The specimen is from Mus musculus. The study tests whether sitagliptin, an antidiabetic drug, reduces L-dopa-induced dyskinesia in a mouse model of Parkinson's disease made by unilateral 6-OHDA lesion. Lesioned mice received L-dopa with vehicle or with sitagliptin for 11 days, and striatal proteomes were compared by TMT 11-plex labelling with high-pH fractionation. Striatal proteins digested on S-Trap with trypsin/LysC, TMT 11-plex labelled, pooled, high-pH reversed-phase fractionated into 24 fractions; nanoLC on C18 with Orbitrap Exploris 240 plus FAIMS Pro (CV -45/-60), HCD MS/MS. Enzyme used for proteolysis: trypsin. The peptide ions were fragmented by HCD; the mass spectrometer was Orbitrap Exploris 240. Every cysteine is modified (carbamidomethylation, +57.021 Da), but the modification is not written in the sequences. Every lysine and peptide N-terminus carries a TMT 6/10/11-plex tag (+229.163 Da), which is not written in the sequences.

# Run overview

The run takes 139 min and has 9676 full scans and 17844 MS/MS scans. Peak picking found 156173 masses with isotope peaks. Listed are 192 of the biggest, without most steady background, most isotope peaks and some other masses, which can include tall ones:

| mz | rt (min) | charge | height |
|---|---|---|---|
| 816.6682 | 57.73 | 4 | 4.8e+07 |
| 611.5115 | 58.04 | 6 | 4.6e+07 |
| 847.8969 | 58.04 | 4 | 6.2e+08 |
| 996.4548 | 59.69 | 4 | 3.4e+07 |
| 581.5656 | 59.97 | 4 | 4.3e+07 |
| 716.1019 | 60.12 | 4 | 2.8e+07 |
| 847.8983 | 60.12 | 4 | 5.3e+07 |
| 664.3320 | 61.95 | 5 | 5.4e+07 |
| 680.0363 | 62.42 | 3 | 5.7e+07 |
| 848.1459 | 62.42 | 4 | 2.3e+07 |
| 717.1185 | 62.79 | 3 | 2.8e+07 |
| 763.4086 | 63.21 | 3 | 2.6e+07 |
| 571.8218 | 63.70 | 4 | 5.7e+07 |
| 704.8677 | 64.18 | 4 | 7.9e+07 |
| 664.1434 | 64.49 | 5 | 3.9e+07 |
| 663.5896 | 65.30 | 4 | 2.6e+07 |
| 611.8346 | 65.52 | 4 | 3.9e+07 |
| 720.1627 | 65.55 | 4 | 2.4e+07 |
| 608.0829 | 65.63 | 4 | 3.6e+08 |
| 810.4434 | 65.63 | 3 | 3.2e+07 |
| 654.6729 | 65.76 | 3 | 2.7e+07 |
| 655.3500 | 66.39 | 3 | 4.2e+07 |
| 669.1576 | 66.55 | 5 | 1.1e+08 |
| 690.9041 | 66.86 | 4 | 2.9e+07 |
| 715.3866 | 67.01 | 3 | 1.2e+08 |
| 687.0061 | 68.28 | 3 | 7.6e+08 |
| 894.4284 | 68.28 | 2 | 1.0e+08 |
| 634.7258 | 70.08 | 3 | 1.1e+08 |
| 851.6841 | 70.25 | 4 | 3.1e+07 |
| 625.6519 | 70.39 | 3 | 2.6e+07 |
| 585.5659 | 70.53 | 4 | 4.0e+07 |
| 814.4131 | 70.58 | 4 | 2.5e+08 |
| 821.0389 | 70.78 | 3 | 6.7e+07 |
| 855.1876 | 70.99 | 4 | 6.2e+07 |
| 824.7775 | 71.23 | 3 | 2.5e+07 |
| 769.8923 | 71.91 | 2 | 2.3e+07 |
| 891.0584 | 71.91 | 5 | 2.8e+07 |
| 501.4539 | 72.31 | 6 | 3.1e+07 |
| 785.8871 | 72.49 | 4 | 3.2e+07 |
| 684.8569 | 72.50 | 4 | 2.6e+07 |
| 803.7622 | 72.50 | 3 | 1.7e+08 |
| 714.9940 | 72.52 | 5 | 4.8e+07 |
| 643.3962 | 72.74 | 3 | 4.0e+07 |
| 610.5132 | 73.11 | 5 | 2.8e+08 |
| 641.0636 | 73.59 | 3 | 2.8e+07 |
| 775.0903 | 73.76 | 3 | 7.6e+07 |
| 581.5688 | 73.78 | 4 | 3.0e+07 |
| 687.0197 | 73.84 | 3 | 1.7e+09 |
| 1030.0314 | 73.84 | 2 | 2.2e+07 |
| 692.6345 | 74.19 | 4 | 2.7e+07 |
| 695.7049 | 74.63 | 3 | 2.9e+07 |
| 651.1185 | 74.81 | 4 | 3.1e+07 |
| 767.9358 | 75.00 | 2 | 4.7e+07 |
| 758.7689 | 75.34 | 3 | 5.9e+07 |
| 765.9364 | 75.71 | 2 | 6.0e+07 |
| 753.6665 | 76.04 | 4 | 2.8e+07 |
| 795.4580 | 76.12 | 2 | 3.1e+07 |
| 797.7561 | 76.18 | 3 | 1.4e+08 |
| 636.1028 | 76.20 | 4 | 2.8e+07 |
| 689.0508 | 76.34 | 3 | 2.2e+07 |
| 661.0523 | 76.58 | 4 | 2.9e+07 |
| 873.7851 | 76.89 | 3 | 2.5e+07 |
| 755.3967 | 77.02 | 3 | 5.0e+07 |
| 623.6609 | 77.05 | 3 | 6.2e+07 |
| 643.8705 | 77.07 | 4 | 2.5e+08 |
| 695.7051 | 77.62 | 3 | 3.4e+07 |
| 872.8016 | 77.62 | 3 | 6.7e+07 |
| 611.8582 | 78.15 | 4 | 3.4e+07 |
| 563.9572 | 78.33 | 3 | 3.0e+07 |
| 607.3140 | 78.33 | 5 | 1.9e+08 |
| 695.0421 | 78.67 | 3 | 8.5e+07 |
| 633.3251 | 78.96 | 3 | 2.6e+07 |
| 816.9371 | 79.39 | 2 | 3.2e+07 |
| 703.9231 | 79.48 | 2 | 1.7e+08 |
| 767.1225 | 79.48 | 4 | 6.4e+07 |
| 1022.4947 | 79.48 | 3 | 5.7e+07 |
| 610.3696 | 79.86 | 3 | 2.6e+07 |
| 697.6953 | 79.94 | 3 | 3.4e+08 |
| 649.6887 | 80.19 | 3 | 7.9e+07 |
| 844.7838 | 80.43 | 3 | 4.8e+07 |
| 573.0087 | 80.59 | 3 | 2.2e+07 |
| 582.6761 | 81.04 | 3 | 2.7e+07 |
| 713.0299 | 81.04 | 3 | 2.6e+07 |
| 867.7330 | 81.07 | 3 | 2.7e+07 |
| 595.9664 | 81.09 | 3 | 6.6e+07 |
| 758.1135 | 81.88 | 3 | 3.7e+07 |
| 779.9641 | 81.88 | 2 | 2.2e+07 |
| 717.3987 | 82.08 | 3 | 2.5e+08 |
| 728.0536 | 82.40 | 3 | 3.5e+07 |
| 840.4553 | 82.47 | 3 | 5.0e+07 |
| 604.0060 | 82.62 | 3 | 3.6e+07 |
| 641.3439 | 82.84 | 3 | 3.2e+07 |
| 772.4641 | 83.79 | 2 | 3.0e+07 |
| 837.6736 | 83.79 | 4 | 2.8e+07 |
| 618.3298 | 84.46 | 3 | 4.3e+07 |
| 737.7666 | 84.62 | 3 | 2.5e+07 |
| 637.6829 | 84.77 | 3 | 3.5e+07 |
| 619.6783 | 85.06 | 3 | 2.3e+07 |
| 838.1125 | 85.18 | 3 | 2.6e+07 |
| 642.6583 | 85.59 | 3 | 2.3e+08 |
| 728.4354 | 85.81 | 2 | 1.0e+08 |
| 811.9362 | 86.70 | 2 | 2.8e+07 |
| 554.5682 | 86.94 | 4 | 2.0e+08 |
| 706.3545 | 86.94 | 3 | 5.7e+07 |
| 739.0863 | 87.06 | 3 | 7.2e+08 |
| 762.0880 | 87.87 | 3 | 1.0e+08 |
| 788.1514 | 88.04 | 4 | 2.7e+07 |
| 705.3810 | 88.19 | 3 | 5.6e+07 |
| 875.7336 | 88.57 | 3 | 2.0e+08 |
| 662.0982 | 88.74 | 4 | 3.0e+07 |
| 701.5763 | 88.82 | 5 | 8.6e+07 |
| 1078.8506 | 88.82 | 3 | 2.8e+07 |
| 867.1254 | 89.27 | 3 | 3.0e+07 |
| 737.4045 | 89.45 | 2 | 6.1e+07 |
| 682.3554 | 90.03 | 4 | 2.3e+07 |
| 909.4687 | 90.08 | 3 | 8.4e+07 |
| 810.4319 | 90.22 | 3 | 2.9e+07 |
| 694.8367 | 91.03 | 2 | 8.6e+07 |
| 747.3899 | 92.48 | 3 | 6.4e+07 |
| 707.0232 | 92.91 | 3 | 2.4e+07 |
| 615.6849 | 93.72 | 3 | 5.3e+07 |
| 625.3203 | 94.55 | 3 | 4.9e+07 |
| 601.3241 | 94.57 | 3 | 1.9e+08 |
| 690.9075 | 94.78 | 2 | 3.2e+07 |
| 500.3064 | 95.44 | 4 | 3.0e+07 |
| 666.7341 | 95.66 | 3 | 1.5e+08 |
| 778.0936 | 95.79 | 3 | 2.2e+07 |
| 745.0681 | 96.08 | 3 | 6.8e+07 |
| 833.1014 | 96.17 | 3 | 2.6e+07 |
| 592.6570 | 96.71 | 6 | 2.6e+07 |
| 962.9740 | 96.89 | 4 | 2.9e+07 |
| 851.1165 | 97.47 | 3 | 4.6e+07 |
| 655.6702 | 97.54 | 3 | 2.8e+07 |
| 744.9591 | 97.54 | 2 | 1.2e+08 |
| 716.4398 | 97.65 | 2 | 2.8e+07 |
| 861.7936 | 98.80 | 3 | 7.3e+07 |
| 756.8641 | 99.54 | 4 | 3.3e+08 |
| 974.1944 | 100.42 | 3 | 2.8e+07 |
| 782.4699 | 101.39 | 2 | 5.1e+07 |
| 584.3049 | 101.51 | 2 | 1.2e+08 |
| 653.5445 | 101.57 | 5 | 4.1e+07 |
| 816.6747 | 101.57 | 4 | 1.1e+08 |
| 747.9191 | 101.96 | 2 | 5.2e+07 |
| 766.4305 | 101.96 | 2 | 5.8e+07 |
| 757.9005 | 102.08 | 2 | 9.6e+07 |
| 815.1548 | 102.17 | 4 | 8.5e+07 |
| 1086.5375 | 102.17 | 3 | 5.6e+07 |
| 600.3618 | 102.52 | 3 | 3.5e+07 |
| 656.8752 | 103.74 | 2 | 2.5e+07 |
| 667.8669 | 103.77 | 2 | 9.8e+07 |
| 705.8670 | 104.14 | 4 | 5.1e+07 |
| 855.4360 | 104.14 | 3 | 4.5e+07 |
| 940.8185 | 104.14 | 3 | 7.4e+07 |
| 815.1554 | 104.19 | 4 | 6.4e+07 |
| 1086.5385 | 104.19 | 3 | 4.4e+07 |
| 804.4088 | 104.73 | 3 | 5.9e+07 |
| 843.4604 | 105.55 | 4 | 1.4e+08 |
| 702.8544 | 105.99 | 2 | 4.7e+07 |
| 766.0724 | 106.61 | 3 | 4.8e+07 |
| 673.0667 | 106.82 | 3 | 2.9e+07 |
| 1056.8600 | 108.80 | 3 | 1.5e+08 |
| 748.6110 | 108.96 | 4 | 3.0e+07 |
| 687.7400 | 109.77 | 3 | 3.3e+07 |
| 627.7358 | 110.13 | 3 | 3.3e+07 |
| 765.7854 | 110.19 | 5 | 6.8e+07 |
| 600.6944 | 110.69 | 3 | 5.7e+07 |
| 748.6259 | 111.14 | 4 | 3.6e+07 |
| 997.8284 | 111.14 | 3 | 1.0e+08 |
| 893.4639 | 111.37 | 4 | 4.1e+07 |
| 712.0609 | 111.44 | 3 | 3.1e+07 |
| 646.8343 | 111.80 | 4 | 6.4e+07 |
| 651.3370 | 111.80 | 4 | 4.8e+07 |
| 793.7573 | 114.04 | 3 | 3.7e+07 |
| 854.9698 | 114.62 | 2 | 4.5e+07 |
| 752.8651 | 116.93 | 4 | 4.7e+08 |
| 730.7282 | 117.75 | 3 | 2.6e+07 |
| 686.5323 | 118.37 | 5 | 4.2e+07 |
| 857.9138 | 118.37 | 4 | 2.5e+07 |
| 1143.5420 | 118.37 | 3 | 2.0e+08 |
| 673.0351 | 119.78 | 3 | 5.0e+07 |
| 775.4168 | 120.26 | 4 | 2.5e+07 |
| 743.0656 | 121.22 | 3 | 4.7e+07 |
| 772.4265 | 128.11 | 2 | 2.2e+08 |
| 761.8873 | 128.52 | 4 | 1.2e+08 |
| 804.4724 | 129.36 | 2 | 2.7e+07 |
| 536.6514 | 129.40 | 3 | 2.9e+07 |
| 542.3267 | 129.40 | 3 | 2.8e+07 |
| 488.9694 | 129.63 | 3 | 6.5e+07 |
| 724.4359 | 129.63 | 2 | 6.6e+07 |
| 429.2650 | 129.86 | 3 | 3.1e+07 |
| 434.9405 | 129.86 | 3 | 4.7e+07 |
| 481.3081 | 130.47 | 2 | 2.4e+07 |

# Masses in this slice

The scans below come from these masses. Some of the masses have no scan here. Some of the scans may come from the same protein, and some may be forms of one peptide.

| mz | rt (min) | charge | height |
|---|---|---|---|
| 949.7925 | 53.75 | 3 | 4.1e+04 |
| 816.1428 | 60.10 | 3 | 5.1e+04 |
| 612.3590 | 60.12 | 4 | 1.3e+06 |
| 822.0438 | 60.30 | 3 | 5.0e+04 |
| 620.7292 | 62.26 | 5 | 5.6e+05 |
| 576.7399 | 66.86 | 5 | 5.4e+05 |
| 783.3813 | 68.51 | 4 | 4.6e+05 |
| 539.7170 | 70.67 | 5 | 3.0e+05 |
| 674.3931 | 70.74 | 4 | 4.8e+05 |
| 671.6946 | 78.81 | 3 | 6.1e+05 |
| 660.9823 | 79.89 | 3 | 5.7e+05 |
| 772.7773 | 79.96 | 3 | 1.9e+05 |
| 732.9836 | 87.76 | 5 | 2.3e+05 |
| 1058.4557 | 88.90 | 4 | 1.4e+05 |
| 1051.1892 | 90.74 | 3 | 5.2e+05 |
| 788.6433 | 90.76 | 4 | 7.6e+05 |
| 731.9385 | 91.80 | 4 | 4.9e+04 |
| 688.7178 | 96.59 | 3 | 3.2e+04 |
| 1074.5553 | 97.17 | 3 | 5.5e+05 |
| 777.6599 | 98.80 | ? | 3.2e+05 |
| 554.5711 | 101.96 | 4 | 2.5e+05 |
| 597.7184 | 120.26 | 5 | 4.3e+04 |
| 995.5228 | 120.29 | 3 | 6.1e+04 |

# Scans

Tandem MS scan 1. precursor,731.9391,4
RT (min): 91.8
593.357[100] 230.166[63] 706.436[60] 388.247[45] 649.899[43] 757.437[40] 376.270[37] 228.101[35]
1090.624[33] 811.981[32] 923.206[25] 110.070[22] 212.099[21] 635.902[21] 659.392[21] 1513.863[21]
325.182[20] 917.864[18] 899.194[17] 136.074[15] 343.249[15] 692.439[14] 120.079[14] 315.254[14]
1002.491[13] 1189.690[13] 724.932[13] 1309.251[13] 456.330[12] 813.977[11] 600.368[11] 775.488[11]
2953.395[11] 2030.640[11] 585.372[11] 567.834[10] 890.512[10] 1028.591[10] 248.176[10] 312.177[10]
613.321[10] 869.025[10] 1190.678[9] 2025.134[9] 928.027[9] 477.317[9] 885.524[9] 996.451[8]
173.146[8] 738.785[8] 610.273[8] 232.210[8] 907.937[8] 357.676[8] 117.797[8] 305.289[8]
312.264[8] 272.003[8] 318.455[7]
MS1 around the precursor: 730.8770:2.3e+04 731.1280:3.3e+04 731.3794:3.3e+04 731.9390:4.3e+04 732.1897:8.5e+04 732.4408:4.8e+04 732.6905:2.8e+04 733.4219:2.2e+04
Ion assignments:
212.099,internal PN
230.166,cleaved tag
315.254,a1
325.182,internal LPN
343.249,b1
376.270,y1
388.247,y5(2+)
456.330,b2
585.372,b3
593.357,b6(2+)
649.899,b7(2+)
659.392,y4-NH3
706.436,b8(2+)
757.437,y12(2+)
775.488,y5
811.981,b10(2+)
813.977,y13(2+)
890.512,y6
928.027,y15(2+)
1090.624,y8
1189.690,y9
1513.863,y12
Interpretation: LLEQKDILPNLVSLDVSGRK
P(correct): 0.99

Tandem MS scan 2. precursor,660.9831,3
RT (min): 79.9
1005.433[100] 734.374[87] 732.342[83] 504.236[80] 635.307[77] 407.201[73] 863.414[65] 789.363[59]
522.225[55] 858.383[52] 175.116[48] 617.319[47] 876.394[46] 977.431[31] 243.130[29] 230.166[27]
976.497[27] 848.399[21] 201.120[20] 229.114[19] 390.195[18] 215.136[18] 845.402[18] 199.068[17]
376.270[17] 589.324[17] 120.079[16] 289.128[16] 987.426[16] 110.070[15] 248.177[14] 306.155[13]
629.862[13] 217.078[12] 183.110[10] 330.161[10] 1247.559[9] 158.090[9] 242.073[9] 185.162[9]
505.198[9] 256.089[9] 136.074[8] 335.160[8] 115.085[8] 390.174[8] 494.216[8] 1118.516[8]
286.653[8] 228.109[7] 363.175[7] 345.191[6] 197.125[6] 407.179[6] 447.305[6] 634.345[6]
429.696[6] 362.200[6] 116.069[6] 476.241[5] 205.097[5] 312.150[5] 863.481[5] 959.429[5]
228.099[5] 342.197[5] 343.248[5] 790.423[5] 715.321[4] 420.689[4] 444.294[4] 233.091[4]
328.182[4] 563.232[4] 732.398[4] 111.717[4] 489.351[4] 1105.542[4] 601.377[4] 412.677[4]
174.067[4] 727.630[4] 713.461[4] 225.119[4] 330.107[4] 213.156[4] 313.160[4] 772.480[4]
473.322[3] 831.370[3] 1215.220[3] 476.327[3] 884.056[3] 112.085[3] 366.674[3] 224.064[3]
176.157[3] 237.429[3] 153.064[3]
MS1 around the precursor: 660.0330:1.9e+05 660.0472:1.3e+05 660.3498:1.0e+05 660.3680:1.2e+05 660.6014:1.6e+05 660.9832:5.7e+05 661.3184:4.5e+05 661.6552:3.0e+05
Ion assignments:
112.085,imm(R-NH3)
158.090,y1-NH3
175.116,y1
185.162,internal VI-CO
199.068,internal SE-H2O
201.120,internal LD-CO
205.097,internal TM-CO
213.156,internal VI
215.136,internal EL-CO
217.078,internal SE
225.119,internal EL-H2O
229.114,internal LD
230.166,cleaved tag
233.091,internal TM
243.130,internal EL
289.128,y2-NH3
306.155,y2
312.150,internal SEL-H2O
328.182,internal VID
330.161,internal SEL
342.197,internal LEV
362.200,a1
390.174,y3-NH3
390.195,b1
407.201,y3
476.241,a2
504.236,b2
505.198,y4-NH3
522.225,y4
589.324,a3
617.319,b3
635.307,y5
715.321,b4-NH3
732.342,b4
734.374,y6
789.363,b5
845.402,y7-H2O
848.399,a6
858.383,b6-H2O
863.414,y7
876.394,b6
976.497,y8
987.426,b7-H2O
1005.433,b7
1105.542,y9
1118.516,b8
1247.559,b9
Interpretation: CNLDGSELEVIDTMR
P(correct): 0.99

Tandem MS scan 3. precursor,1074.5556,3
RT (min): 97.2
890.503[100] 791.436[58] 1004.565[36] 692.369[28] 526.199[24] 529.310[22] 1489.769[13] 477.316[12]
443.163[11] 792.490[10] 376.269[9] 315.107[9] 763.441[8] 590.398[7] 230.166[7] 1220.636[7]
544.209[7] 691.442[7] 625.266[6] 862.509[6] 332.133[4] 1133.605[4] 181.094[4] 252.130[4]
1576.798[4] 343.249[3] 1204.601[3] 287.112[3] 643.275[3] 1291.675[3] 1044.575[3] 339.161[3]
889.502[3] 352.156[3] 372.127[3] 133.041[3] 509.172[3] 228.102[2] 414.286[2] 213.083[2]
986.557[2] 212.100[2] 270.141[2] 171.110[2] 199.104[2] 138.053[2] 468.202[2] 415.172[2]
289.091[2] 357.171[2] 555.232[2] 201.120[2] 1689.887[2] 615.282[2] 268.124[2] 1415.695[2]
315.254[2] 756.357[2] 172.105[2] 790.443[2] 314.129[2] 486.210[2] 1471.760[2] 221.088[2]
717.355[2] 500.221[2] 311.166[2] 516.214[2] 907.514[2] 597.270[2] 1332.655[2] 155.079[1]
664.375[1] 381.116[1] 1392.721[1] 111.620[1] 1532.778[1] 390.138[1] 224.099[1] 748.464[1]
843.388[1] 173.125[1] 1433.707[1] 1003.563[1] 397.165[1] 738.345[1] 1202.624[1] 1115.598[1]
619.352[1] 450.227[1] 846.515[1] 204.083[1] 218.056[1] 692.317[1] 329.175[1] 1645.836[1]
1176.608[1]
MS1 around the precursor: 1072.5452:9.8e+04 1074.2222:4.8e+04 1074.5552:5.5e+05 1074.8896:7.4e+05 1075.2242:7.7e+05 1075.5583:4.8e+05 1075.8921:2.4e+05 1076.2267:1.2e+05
Ion assignments:
133.041,imm(C(cam))
155.079,internal PG
171.110,internal PT-CO
173.125,internal TV-CO
181.094,internal PT-H2O
199.104,internal PT
201.120,internal TV
213.083,internal PD
218.056,internal GC
230.166,cleaved tag
252.130,internal PTA-H2O
270.141,internal PTA
289.091,internal CQ
311.166,internal QTV-H2O
314.129,internal SEP
315.107,internal PGC
315.254,a1
329.175,internal QTV
343.249,b1
357.171,internal SPTA
372.127,internal CQT-H2O
376.269,y1
390.138,internal CQT
414.286,b2
415.172,internal PDTT
443.163,internal PGCQ
477.316,y2
486.210,internal PTASE
529.310,b3
544.209,internal PGCQT
590.398,y3
643.275,internal PGCQTV
664.375,a4
691.442,y4
692.369,b4
763.441,a5
791.436,b5
792.490,y5
862.509,a6
889.502,y6-H2O
890.503,b6
907.514,y6
986.557,y7-H2O
1004.565,y7
1044.575,b8
1115.598,y8-H2O
1133.605,y8
1176.608,a9
1202.624,y9-H2O
1204.601,b9
1220.636,y9
1291.675,y10
1332.655,b10
1392.721,y11
1415.695,b11-H2O
1433.707,b11
1471.760,y12-H2O
1489.769,y12
1532.778,b12
1576.798,y13
1689.887,y14
Interpretation: LADYVVPGCQTVLSPTASEPDTTLTK
P(correct): 0.99

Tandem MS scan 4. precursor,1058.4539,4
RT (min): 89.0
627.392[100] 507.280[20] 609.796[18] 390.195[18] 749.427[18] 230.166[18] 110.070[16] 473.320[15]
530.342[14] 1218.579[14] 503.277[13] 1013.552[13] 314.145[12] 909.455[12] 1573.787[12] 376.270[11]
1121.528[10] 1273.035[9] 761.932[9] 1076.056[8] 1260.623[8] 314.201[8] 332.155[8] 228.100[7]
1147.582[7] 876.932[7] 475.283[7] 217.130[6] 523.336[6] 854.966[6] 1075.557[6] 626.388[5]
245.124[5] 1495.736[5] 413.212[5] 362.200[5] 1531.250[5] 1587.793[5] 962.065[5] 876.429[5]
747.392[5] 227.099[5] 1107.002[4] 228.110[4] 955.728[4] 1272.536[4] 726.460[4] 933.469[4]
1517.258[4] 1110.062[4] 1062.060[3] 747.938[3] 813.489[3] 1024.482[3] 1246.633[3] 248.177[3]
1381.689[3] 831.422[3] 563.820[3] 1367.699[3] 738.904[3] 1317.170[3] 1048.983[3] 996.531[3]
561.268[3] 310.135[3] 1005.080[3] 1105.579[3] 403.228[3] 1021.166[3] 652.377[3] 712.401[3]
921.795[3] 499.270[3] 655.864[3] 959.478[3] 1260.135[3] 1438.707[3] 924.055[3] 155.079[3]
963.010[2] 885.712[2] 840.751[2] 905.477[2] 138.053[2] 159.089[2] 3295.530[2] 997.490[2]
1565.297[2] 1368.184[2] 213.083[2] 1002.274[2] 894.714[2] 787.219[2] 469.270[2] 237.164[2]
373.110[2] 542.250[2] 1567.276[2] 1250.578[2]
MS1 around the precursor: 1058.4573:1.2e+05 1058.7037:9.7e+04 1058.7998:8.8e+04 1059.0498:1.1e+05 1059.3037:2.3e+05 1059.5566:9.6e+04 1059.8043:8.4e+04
Ion assignments:
110.070,imm(H)
159.089,imm(W)
230.166,cleaved tag
310.135,internal PPD
362.200,a1
373.110,internal PDC
376.270,y1
390.195,b1
475.283,a2
503.277,b2
523.336,y2
561.268,y7(2+)
609.796,y8(2+)
652.377,y3
738.904,b7(2+)
747.392,b4
749.427,y4
876.429,b9(2+)
876.932,b9(2+) 13C
905.477,a5
909.455,y5
933.469,b5
1024.482,y6
1048.983,b12(2+)
1121.528,y7
1218.579,y8
1272.536,b16(2+)
1273.035,b16(2+) 13C
Interpretation: CIPFWWKCDTEDDCGDHSDEPPDCPEFK as its M+1 isotope
P(correct): 0.99

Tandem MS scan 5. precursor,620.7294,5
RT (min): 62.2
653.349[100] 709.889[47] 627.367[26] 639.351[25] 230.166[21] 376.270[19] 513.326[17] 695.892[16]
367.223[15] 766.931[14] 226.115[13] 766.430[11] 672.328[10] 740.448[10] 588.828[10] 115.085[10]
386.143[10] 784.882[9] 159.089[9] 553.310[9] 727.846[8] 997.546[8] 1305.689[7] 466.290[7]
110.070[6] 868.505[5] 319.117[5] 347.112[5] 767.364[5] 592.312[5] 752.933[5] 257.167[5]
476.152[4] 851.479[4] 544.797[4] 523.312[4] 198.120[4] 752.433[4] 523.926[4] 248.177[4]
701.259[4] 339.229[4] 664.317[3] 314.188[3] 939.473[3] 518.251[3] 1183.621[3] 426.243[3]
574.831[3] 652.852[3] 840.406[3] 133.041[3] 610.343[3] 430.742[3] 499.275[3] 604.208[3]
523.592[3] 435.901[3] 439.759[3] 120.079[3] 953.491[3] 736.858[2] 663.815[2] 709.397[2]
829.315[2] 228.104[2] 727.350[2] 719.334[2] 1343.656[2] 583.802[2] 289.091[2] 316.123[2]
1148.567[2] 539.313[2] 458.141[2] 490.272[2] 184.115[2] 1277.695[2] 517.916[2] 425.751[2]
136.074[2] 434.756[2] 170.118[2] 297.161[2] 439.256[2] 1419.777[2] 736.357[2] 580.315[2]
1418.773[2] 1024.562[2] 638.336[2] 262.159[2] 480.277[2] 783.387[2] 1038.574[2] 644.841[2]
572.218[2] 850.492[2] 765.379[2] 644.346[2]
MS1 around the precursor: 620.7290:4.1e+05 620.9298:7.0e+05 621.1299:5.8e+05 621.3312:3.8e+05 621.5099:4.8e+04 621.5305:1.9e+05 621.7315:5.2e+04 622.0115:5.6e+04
Ion assignments:
110.070,imm(H)
133.041,imm(C(cam))
159.089,imm(W)
184.115,b1(2+)
198.120,internal PQ-CO
226.115,internal PQ
230.166,cleaved tag
257.167,y2(2+)
262.159,b3(2+)
289.091,internal QC
314.188,y3(2+)
316.123,internal WE
319.117,internal CW-CO
339.229,a1
347.112,internal CW
367.223,b1
376.270,y1
386.143,internal PQC
426.243,y5-NH3(2+)
430.742,b6-NH3(2+)
434.756,y5(2+)
435.901,b10(3+)
439.256,b6(2+)
458.141,internal CWE-H2O
466.290,b2
476.152,internal CWE
480.277,b7-NH3(2+)
490.272,y6-H2O(2+)
499.275,y6(2+)
513.326,y2
523.312,b3
523.592,y10(3+)
523.926,y10(3+) 13C
544.797,b8-NH3(2+)
553.310,b8(2+)
572.218,internal PQCW
580.315,b9-NH3(2+)
583.802,y7-NH3(2+)
588.828,b9(2+)
592.312,y7(2+)
604.208,internal QCWE
610.343,y3-NH3
627.367,y3
644.346,b10-H2O(2+)
644.841,b10-NH3(2+)
653.349,b10(2+)
663.815,y8-NH3(2+)
664.317,y8-NH3(2+) 13C
672.328,y8(2+)
701.259,internal PQCWE
709.889,b11(2+)
727.350,y9-H2O(2+)
727.846,y9-NH3(2+)
736.357,y9(2+)
736.858,y9(2+) 13C
740.448,y4
766.430,b12(2+)
766.931,b12(2+) 13C
784.882,y10(2+)
829.315,internal PQCWEQ
851.479,y5-NH3
868.505,y5
997.546,y6
1183.621,y7
1277.695,a10
1305.689,b10
1343.656,y8
1418.773,b11
1419.777,b11 13C
Interpretation: HVGPTRVEAELLPQCWEQINHK
P(correct): 0.99

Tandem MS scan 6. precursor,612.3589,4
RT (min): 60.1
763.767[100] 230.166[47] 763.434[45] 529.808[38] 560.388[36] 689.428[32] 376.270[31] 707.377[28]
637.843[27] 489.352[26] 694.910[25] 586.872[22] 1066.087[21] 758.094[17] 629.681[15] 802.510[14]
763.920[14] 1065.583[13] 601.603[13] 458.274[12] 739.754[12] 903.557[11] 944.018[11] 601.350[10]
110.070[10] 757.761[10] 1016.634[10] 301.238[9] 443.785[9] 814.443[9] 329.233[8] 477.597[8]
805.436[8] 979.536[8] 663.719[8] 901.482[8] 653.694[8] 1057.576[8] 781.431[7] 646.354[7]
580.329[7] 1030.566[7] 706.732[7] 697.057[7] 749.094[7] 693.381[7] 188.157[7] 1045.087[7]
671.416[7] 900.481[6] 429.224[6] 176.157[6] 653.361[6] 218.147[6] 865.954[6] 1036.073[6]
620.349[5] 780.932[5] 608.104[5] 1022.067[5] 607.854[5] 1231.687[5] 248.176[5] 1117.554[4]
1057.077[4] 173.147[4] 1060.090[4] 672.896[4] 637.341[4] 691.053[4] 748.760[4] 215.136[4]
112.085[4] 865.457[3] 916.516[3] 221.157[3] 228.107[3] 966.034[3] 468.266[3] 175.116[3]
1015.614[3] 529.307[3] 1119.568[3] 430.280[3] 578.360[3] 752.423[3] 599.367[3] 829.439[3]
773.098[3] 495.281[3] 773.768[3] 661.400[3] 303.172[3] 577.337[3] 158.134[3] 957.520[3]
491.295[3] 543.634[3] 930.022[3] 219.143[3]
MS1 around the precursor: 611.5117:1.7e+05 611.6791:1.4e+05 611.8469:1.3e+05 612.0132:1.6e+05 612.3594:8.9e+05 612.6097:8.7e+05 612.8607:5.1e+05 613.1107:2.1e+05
Ion assignments:
112.085,imm(R-NH3)
215.136,internal LT
230.166,cleaved tag
301.238,a1
329.233,b1
376.270,y1
430.280,a2
443.785,b4(2+)
458.274,b2
477.597,b9(3+)
489.352,y2
529.307,b3
529.808,b6(2+)
560.388,y3
578.360,y8-NH3(2+)
580.329,b7(2+)
586.872,y8(2+)
607.854,prec-H2O(4+)
608.104,prec-NH3(4+)
629.681,b13(3+)
637.843,b8(2+)
653.361,b14(3+)
653.694,b14(3+) 13C
663.719,y14(3+)
671.416,y4-H2O
689.428,y4
691.053,b15(3+)
694.910,y10(2+)
706.732,y15(3+)
707.377,b9-NH3(2+)
752.423,y11(2+)
763.434,b10-H2O(2+)
763.920,b10-NH3(2+)
780.932,y12(2+)
781.431,y12(2+) 13C
802.510,y5
814.443,b11-NH3(2+)
903.557,y6
944.018,b13(2+)
979.536,b14(2+)
1016.634,y7
1036.073,b15(2+)
Interpretation: VEAKGDTDRLTLEALK
P(correct): 0.99

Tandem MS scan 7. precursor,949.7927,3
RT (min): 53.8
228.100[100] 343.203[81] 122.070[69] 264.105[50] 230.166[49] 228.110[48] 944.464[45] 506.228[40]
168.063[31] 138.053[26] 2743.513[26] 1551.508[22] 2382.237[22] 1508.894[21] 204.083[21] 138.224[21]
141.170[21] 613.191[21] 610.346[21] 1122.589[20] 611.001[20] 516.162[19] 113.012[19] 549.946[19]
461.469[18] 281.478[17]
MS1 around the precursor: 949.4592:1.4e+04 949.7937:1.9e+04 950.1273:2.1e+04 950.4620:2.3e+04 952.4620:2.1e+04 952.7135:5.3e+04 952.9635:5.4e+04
Ion assignments: no assignments
Interpretation: unassigned

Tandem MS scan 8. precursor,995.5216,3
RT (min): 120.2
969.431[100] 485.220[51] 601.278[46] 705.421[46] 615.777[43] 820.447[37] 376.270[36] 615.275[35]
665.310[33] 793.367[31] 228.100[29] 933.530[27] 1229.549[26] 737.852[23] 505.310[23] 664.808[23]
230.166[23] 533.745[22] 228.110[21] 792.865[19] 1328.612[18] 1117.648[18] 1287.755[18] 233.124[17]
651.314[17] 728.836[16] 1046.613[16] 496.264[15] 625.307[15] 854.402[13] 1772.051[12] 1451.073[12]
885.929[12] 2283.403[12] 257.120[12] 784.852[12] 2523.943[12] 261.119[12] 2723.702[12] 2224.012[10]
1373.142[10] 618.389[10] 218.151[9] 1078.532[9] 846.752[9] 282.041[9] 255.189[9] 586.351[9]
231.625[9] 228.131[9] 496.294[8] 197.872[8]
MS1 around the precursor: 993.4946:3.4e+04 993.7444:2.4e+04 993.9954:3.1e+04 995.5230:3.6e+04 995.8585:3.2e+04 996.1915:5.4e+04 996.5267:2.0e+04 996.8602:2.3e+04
Ion assignments:
228.131,internal VQ
230.166,cleaved tag
233.124,internal PY-CO
257.120,internal QQ
261.119,internal PY
376.270,y1
485.220,b6(2+)
496.264,b2
505.310,y2
533.745,b7(2+)
615.275,b8(2+)
615.777,b8(2+) 13C
618.389,y3
625.307,b3
664.808,b9(2+)
665.310,b9(2+) 13C
705.421,y4
728.836,b10(2+)
792.865,b11(2+)
793.367,b11(2+) 13C
820.447,y5
854.402,b5
933.530,y6
969.431,b6
1046.613,y7
1117.648,y8
1229.549,b8
1287.755,y10
1328.612,b9
Interpretation: EHEQTDPYVQQIAVAILDSLEK
P(correct): 0.99

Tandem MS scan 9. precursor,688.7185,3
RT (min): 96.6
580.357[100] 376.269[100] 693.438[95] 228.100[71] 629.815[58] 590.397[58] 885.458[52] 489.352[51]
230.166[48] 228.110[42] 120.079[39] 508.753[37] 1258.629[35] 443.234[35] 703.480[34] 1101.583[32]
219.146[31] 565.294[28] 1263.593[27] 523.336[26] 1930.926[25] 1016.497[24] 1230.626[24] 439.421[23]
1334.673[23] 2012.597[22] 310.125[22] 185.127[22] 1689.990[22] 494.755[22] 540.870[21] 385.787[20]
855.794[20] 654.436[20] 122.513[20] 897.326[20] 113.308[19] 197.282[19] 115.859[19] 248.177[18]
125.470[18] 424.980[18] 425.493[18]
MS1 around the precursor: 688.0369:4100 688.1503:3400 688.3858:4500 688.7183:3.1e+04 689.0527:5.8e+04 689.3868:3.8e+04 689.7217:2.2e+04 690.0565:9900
Ion assignments:
120.079,imm(F)
230.166,cleaved tag
376.269,y1
443.234,b6(2+)
508.753,b7(2+)
523.336,y2
565.294,b8(2+)
580.357,y3
629.815,b9(2+)
693.438,y4
885.458,b6
1016.497,b7
1230.626,a9
1258.629,b9
Interpretation: RNAAENMLEILGFK
P(correct): 0.99

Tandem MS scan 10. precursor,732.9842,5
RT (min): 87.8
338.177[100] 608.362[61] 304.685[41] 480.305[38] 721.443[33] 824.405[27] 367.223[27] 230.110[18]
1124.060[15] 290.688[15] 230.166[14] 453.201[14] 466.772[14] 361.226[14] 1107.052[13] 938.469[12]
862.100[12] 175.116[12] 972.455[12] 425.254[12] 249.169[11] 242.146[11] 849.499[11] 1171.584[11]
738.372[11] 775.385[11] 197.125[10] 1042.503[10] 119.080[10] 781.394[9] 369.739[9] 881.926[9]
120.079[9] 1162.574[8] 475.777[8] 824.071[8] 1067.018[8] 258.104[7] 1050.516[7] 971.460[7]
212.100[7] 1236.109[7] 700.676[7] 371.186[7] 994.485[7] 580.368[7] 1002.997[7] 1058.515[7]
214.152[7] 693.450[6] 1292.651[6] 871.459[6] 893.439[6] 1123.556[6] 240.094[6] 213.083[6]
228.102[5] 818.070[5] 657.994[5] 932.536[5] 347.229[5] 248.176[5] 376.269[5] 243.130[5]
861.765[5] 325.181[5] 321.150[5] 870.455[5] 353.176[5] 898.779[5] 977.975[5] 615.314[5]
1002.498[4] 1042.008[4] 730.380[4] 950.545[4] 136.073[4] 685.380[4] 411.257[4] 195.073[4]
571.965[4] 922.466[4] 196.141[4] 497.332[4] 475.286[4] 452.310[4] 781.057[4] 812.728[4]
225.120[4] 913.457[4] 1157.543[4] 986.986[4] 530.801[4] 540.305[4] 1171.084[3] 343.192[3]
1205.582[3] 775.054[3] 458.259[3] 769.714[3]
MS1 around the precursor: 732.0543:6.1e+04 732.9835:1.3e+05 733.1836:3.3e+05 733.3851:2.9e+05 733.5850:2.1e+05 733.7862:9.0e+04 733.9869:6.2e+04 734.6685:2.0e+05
Ion assignments:
120.079,imm(F)
136.073,imm(Y)
175.116,y1
212.100,internal QT-H2O
214.152,internal LQ-CO
225.120,internal LE-H2O
230.110,internal QT
230.166,cleaved tag
240.094,internal EQ-H2O
242.146,internal LQ
243.130,internal LE
258.104,internal EQ
304.685,b3(2+)
321.150,y2-NH3
325.181,internal LQT-H2O
338.177,y2
343.192,internal LQT
353.176,internal QLE-H2O
361.226,b4(2+)
367.223,b1
371.186,internal QLE
425.254,b5(2+)
452.310,a2
453.201,y3
466.772,b6-H2O(2+)
475.777,b6(2+)
480.305,b2
530.801,b7-H2O(2+)
571.965,y12(3+)
580.368,a3
608.362,b3
657.994,y14(3+)
693.450,a4
700.676,y15(3+)
721.443,b4
738.372,y16(3+)
781.057,y17(3+)
781.394,y17(3+) 13C
824.071,y18(3+)
849.499,b5
861.765,y19(3+)
862.100,y19(3+) 13C
913.457,y13-NH3(2+)
932.536,b6-H2O
950.545,b6
977.975,y14-NH3(2+)
1042.008,y15-NH3(2+)
1042.503,y15-NH3(2+) 13C
1050.516,y15(2+)
1107.052,y16(2+)
1162.574,y17-NH3(2+)
1171.084,y17(2+)
1292.651,y9-NH3
Interpretation: HLQLQTQLEQLQEETFRLEAAKDDYR
P(correct): 0.99

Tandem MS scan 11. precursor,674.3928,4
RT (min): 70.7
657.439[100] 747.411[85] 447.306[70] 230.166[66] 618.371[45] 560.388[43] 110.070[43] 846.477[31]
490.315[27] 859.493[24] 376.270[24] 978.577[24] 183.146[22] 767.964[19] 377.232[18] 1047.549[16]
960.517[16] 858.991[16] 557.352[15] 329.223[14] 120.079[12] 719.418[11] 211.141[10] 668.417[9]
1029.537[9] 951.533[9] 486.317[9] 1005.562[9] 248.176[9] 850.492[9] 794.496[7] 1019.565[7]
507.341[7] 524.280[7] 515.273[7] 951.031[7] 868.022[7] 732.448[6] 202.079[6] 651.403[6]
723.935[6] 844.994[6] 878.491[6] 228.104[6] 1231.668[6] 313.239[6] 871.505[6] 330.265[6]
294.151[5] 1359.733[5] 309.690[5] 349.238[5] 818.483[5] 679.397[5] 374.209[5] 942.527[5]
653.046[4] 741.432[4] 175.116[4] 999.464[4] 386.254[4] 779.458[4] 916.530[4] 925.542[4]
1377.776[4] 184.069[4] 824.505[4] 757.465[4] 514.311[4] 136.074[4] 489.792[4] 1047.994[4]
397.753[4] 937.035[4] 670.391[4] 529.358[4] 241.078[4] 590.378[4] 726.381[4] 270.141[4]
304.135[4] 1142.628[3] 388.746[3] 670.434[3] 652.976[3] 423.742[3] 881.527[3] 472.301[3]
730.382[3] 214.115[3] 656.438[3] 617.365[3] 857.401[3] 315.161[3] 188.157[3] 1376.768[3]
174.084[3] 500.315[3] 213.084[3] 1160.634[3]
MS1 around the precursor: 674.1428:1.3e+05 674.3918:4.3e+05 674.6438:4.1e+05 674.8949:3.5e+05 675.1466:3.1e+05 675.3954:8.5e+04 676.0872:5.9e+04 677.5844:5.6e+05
Ion assignments:
110.070,imm(H)
120.079,imm(F)
174.084,internal NS-CO
183.146,internal PL-CO
184.069,internal NS-H2O
202.079,internal NS
211.141,internal PL
214.115,internal VN
230.166,cleaved tag
315.161,internal NSL
329.223,y4(2+)
349.238,a1
376.270,y1
377.232,b1
397.753,y5(2+)
447.306,y2
472.301,b2-H2O
486.317,internal QK
489.792,y7(2+)
490.315,b2
557.352,internal AQK
560.388,y3
590.378,a3
618.371,b3
657.439,y4
668.417,y8(2+)
670.434,internal LAQK
679.397,internal KPSH
719.418,a4
723.935,y9-NH3(2+)
730.382,b4-NH3
732.448,y9(2+)
747.411,b4
767.964,y10(2+)
794.496,y5
818.483,a5
824.505,y11(2+)
846.477,b5
858.991,b11(2+)
859.493,b11(2+) 13C
868.022,y12(2+)
881.527,y6
916.530,y13-NH3(2+)
951.031,b13(2+)
951.533,b13(2+) 13C
960.517,b6
978.577,y7
1019.565,b14(2+)
1029.537,b7-H2O
1047.549,b7
1142.628,b8-H2O
1160.634,b8
1231.668,b9
1359.733,b10
Interpretation: FLQEVNSLAQKPSHPLAK
P(correct): 0.99

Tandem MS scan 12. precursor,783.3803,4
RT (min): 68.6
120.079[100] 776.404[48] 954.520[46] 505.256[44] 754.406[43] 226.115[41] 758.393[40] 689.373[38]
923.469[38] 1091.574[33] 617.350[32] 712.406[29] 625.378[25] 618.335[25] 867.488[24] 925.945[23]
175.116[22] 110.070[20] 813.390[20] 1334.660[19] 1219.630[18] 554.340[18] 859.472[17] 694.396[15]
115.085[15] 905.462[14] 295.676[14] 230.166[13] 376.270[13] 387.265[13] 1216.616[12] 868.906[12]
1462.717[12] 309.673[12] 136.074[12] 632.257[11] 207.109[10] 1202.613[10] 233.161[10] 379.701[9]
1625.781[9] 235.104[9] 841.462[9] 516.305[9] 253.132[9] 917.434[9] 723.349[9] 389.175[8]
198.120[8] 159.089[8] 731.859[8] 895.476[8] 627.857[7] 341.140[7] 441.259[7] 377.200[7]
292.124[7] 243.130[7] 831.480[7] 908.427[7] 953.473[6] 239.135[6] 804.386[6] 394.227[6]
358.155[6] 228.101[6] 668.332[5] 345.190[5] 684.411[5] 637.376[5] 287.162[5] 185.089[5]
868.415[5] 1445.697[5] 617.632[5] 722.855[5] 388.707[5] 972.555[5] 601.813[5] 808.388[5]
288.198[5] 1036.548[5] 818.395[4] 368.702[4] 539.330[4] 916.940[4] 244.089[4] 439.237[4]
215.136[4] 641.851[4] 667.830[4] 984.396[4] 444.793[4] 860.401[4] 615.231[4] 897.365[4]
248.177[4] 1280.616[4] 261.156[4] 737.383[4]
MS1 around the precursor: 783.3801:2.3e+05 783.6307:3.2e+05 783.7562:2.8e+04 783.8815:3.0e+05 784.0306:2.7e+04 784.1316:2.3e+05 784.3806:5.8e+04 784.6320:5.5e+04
Ion assignments:
110.070,imm(H)
120.079,imm(F)
136.074,imm(Y)
175.116,y1
198.120,internal PQ-CO
207.109,internal SF-CO
215.136,internal LE-CO
226.115,internal PQ
230.166,cleaved tag
233.161,internal FL-CO
235.104,internal SF
243.130,internal LE
244.089,internal QD
261.156,internal FL
288.198,y2
292.124,internal QY
341.140,internal DPQ
358.155,internal LED
368.702,y6-H2O(2+)
377.200,b1
387.265,y3
389.175,internal PQY
441.259,b2-CH4SO
505.256,b2
516.305,y4
554.340,b3-CH4SO
617.350,y5
617.632,y15(3+)
618.335,b3
625.378,b4-CH4SO
632.257,internal PQYQD
667.830,y11(2+)
668.332,y11(2+) 13C
689.373,b4
712.406,b5-CH4SO
722.855,y12-H2O(2+)
723.349,y12-NH3(2+)
731.859,y12(2+)
737.383,y6-NH3
754.406,y6
758.393,b5-H2O
776.404,b5
804.386,y13-H2O(2+)
813.390,y13(2+)
859.472,b6-CH4SO
867.488,y7
868.415,y14-H2O(2+)
868.906,y14-NH3(2+)
895.476,a6
905.462,b6-H2O
916.940,y15-H2O(2+)
917.434,y15-NH3(2+)
923.469,b6
925.945,y15(2+)
954.520,y8
972.555,b7-CH4SO
1036.548,b7
1091.574,y9
1202.613,y10-NH3
1216.616,b9-CH4SO
1219.630,y10
1280.616,b9
1334.660,y11
1445.697,y12-NH3
1462.717,y12
1625.781,y13
Interpretation: M(+15.99)QLASFLEDPQYQDQHSLHTEVIR
P(correct): 0.99

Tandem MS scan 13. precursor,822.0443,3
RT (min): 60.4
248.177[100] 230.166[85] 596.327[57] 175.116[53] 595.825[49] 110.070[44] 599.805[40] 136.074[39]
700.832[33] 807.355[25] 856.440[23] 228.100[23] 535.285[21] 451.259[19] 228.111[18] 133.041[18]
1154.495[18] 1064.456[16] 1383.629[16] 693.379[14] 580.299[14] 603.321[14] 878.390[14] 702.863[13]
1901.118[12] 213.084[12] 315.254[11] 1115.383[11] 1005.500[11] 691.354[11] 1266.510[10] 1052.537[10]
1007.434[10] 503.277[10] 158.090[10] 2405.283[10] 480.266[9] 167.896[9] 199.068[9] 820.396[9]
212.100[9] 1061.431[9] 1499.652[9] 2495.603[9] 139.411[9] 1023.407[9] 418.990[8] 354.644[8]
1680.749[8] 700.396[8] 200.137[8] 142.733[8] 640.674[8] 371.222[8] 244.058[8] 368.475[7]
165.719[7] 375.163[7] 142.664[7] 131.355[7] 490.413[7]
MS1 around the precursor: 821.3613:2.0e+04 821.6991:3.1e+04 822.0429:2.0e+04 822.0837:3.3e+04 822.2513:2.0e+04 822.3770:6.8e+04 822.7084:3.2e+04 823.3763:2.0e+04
Ion assignments:
133.041,imm(C(cam))
136.074,imm(Y)
158.090,y1-NH3
175.116,y1
230.166,cleaved tag
315.254,a1
451.259,y3
503.277,b2
535.285,y8(2+)
580.299,y4
599.805,y9(2+)
693.379,y5
700.832,y11(2+)
807.355,b5
856.440,y6
878.390,b6
1007.434,b16(2+)
1052.537,y8-NH3
1061.431,y18(2+)
1064.456,b8
1266.510,b10
1383.629,y11-NH3
Interpretation: LCSCGAADSDEGRYIEYIR
P(correct): 0.99

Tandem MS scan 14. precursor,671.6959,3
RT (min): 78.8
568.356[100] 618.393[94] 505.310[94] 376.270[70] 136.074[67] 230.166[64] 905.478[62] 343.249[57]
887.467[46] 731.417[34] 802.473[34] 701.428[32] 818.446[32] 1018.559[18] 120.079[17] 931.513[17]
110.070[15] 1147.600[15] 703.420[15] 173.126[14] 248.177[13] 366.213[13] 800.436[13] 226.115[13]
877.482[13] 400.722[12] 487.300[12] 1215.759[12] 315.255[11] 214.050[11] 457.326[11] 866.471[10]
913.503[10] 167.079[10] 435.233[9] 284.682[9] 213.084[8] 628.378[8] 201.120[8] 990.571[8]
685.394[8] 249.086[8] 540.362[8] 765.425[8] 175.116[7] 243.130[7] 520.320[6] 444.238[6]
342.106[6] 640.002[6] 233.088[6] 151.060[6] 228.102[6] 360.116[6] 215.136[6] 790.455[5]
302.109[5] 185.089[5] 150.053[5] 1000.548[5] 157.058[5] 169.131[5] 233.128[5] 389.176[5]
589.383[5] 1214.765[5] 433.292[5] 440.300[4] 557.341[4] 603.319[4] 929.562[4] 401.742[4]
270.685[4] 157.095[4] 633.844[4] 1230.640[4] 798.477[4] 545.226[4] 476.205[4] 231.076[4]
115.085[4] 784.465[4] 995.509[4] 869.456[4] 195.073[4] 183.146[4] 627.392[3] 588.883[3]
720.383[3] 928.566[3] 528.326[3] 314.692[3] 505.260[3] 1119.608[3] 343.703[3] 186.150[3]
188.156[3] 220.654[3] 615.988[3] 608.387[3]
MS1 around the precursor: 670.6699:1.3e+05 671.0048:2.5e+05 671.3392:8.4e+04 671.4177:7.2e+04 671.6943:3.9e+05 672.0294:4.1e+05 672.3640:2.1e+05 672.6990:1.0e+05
Ion assignments:
136.074,imm(Y)
173.126,internal SL-CO
201.120,internal SL
215.136,internal LE-CO
226.115,internal PQ
230.166,cleaved tag
231.076,internal TM(+15.99)-H2O
243.130,internal LE
249.086,internal TM(+15.99)
315.255,a1
343.249,b1
376.270,y1
389.176,internal PQY
440.300,b2
476.205,internal PQYS
487.300,y2-H2O
505.310,y2
540.362,a3
568.356,b3
618.393,y3
701.428,y4-CH4SO
703.420,a4
731.417,b4
765.425,y4
790.455,a5
800.436,b5-H2O
802.473,y5-CH4SO
818.446,b5
866.471,y5
877.482,a6
887.467,b6-H2O
905.478,b6
931.513,y6-CH4SO
990.571,a7
995.509,y6
1000.548,b7-H2O
1018.559,b7
1119.608,a8
1147.600,b8
1230.640,b9-H2O
Interpretation: LPQYSSLETM(+15.99)LEK
P(correct): 0.99

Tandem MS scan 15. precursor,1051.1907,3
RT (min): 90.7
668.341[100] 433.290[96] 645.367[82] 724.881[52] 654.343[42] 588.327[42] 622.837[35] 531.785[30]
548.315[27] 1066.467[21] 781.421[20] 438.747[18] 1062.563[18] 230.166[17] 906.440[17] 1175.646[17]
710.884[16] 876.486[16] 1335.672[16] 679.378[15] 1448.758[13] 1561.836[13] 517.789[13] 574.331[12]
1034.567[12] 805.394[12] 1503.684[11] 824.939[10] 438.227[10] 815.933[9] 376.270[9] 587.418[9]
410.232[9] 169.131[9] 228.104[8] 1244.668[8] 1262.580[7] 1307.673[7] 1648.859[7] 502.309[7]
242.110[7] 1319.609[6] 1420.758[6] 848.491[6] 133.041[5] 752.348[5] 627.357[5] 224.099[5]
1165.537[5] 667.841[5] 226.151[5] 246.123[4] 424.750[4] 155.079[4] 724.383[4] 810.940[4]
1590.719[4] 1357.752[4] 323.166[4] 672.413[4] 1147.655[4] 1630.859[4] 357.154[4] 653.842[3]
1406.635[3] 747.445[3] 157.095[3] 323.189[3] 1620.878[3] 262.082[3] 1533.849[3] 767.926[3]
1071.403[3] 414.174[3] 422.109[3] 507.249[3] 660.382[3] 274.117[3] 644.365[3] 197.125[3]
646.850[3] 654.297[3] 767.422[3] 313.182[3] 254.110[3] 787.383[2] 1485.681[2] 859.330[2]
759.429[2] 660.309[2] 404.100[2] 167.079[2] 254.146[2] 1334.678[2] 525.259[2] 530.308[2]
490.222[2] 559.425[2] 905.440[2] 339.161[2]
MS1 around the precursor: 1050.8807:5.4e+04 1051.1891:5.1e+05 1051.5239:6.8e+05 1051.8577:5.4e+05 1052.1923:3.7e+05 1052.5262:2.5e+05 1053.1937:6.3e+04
Ion assignments:
133.041,imm(C(cam))
155.079,internal GP
169.131,internal PV-CO
197.125,internal PV
224.099,internal PSG-H2O
230.166,cleaved tag
242.110,internal PSG
246.123,internal LC-CO
254.146,internal GPV
262.082,internal CT
274.117,internal LC
323.189,y4(2+)
339.161,internal PSGP
357.154,internal PVC
376.270,y1
404.100,internal CTC-H2O
414.174,internal GPVC
422.109,internal CTC
433.290,y2
438.227,internal PSGPV
438.747,b3(2+)
530.308,y3-H2O
531.785,b4(2+)
548.315,y3
559.425,a1
587.418,b1
588.327,b5(2+)
627.357,y4-H2O
645.367,y4
660.309,y10(2+)
668.341,b6(2+)
724.881,b7(2+)
747.445,b2
752.348,y12(2+)
781.421,b8(2+)
805.394,y5
815.933,b9-H2O(2+)
824.939,b9(2+)
848.491,a3
876.486,b3
906.440,y6
1034.567,a4
1062.563,b4
1066.467,y7
1147.655,a5
1165.537,y8
1175.646,b5
1262.580,y9
1307.673,a6
1319.609,y10
1335.672,b6
1406.635,y11
1420.758,a7
1448.758,b7
1485.681,y12-H2O
1503.684,y12
1533.849,a8
1561.836,b8
1590.719,y13
1620.878,a9
1630.859,b9-H2O
1648.859,b9
Interpretation: KCEWLCLLSPSGPVCTCPN(+0.98)GK
P(correct): 0.99

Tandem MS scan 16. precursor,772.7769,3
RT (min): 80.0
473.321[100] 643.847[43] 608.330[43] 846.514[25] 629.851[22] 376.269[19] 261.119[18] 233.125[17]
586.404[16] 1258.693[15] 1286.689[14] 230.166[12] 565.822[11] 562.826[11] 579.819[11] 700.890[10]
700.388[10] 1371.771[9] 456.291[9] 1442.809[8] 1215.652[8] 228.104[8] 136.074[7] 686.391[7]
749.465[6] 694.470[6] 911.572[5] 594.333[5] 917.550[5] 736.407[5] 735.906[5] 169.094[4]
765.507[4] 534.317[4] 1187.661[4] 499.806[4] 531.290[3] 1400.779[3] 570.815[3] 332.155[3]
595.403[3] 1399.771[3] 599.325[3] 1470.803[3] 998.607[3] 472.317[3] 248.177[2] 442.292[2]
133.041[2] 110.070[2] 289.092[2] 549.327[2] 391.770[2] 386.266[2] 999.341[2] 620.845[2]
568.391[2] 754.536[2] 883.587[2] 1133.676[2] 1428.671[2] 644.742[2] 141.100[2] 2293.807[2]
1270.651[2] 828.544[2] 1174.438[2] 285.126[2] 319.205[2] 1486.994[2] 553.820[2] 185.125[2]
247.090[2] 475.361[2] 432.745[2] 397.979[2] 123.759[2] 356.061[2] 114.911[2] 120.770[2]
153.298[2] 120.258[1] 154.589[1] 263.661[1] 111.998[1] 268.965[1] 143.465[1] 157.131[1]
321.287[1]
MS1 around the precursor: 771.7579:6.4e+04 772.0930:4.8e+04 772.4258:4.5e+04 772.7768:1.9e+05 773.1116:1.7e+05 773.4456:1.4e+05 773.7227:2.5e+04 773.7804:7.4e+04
Ion assignments:
133.041,imm(C(cam))
136.074,imm(Y)
141.100,internal AP-CO
157.131,internal AL-CO
169.094,internal AP
185.125,internal AL
230.166,cleaved tag
233.125,internal PY-CO
261.119,internal PY
289.092,internal CGA
332.155,internal APY
376.269,y1
386.266,b1
391.770,b5(2+)
456.291,b6(2+)
473.321,y2
499.806,b7(2+)
568.391,y3-H2O
570.815,b8-H2O(2+)
579.819,b8(2+)
586.404,y3
595.403,b3-NH3
599.325,b9-H2O(2+)
608.330,b9(2+)
643.847,b10(2+)
694.470,b4-NH3
700.388,b11(2+)
700.890,b11(2+) 13C
735.906,b12(2+)
736.407,b12(2+) 13C
749.465,y4
765.507,b5-NH3
846.514,y5
911.572,b6
917.550,y6
998.607,b7
1187.661,a9
1215.652,b9
1258.693,a10
1286.689,b10
1371.771,a11
1399.771,b11
1400.779,b11 13C
1442.809,a12
1470.803,b12
Interpretation: RLLVAESCGALAPYLPK
P(correct): 0.99

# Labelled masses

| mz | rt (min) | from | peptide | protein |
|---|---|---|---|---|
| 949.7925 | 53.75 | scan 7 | unknown | - |
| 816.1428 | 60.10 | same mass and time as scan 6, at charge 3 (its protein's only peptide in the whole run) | VEAKGDTDRLTLEALK | Arpin (rests on one peptide) |
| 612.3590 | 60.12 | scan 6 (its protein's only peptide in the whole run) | VEAKGDTDRLTLEALK | Arpin (rests on one peptide) |
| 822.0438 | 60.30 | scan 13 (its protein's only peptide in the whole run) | LCSCGAADSDEGRYIEYIR | Slc2a13 (rests on one peptide) |
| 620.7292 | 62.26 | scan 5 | HVGPTRVEAELLPQCWEQINHK | Relch |
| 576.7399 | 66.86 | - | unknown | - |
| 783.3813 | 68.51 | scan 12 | M(+15.99)QLASFLEDPQYQDQHSLHTEVIR | Relch |
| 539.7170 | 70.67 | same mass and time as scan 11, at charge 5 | FLQEVNSLAQKPSHPLAK | Hectd4 |
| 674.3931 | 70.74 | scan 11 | FLQEVNSLAQKPSHPLAK | Hectd4 |
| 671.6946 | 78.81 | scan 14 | LPQYSSLETM(+15.99)LEK | Hectd4 |
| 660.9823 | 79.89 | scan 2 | CNLDGSELEVIDTMR | Lrp1 |
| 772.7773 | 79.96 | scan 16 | RLLVAESCGALAPYLPK | Relch |
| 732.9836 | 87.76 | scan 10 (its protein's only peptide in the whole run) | HLQLQTQLEQLQEETFRLEAAKDDYR | Hook3 (rests on one peptide) |
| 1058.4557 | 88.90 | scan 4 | CIPFWWKCDTEDDCGDHSDEPPDCPEFK as its M+1 isotope | Lrp1 |
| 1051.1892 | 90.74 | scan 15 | KCEWLCLLSPSGPVCTCPN(+0.98)GK | Lrp1 |
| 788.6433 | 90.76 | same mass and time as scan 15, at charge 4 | KCEWLCLLSPSGPVCTCPN(+0.98)GK | Lrp1 |
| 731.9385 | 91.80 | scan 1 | LLEQKDILPNLVSLDVSGRK | Zyg11b |
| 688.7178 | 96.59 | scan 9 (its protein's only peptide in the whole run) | RNAAENMLEILGFK | Stau1 (rests on one peptide) |
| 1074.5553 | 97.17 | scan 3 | LADYVVPGCQTVLSPTASEPDTTLTK | Hectd4 |
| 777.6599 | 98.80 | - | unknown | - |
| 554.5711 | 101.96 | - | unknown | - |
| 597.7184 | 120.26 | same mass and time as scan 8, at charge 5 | EHEQTDPYVQQIAVAILDSLEK | Zyg11b |
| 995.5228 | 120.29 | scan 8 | EHEQTDPYVQQIAVAILDSLEK | Zyg11b |

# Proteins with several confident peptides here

- Scans 1 and 8: 2 peptides of Protein zyg-11 homolog B (Zyg11b, Q3UFS0). These scans cover residues 258-277 and 703-724 of its 744 residues.
- Scans 2, 4 and 15: 3 peptides of Prolow-density lipoprotein receptor-related protein 1 (Lrp1, Q91ZX7). These scans cover residues 1770-1784, 3347-3374 and 4156-4176 of its 4545 residues.
- Scans 3, 11 and 14: 3 peptides of HECT domain E3 ubiquitin protein ligase 4 (Hectd4, E9Q2E4). These scans cover residues 1450-1467, 1903-1928 and 4392-4404 of its 4418 residues.
- Scans 5, 12 and 16: 3 peptides of RAB11-binding protein RELCH (Relch, Q148V7). These scans cover residues 591-612, 617-633 and 1045-1068 of its 1216 residues.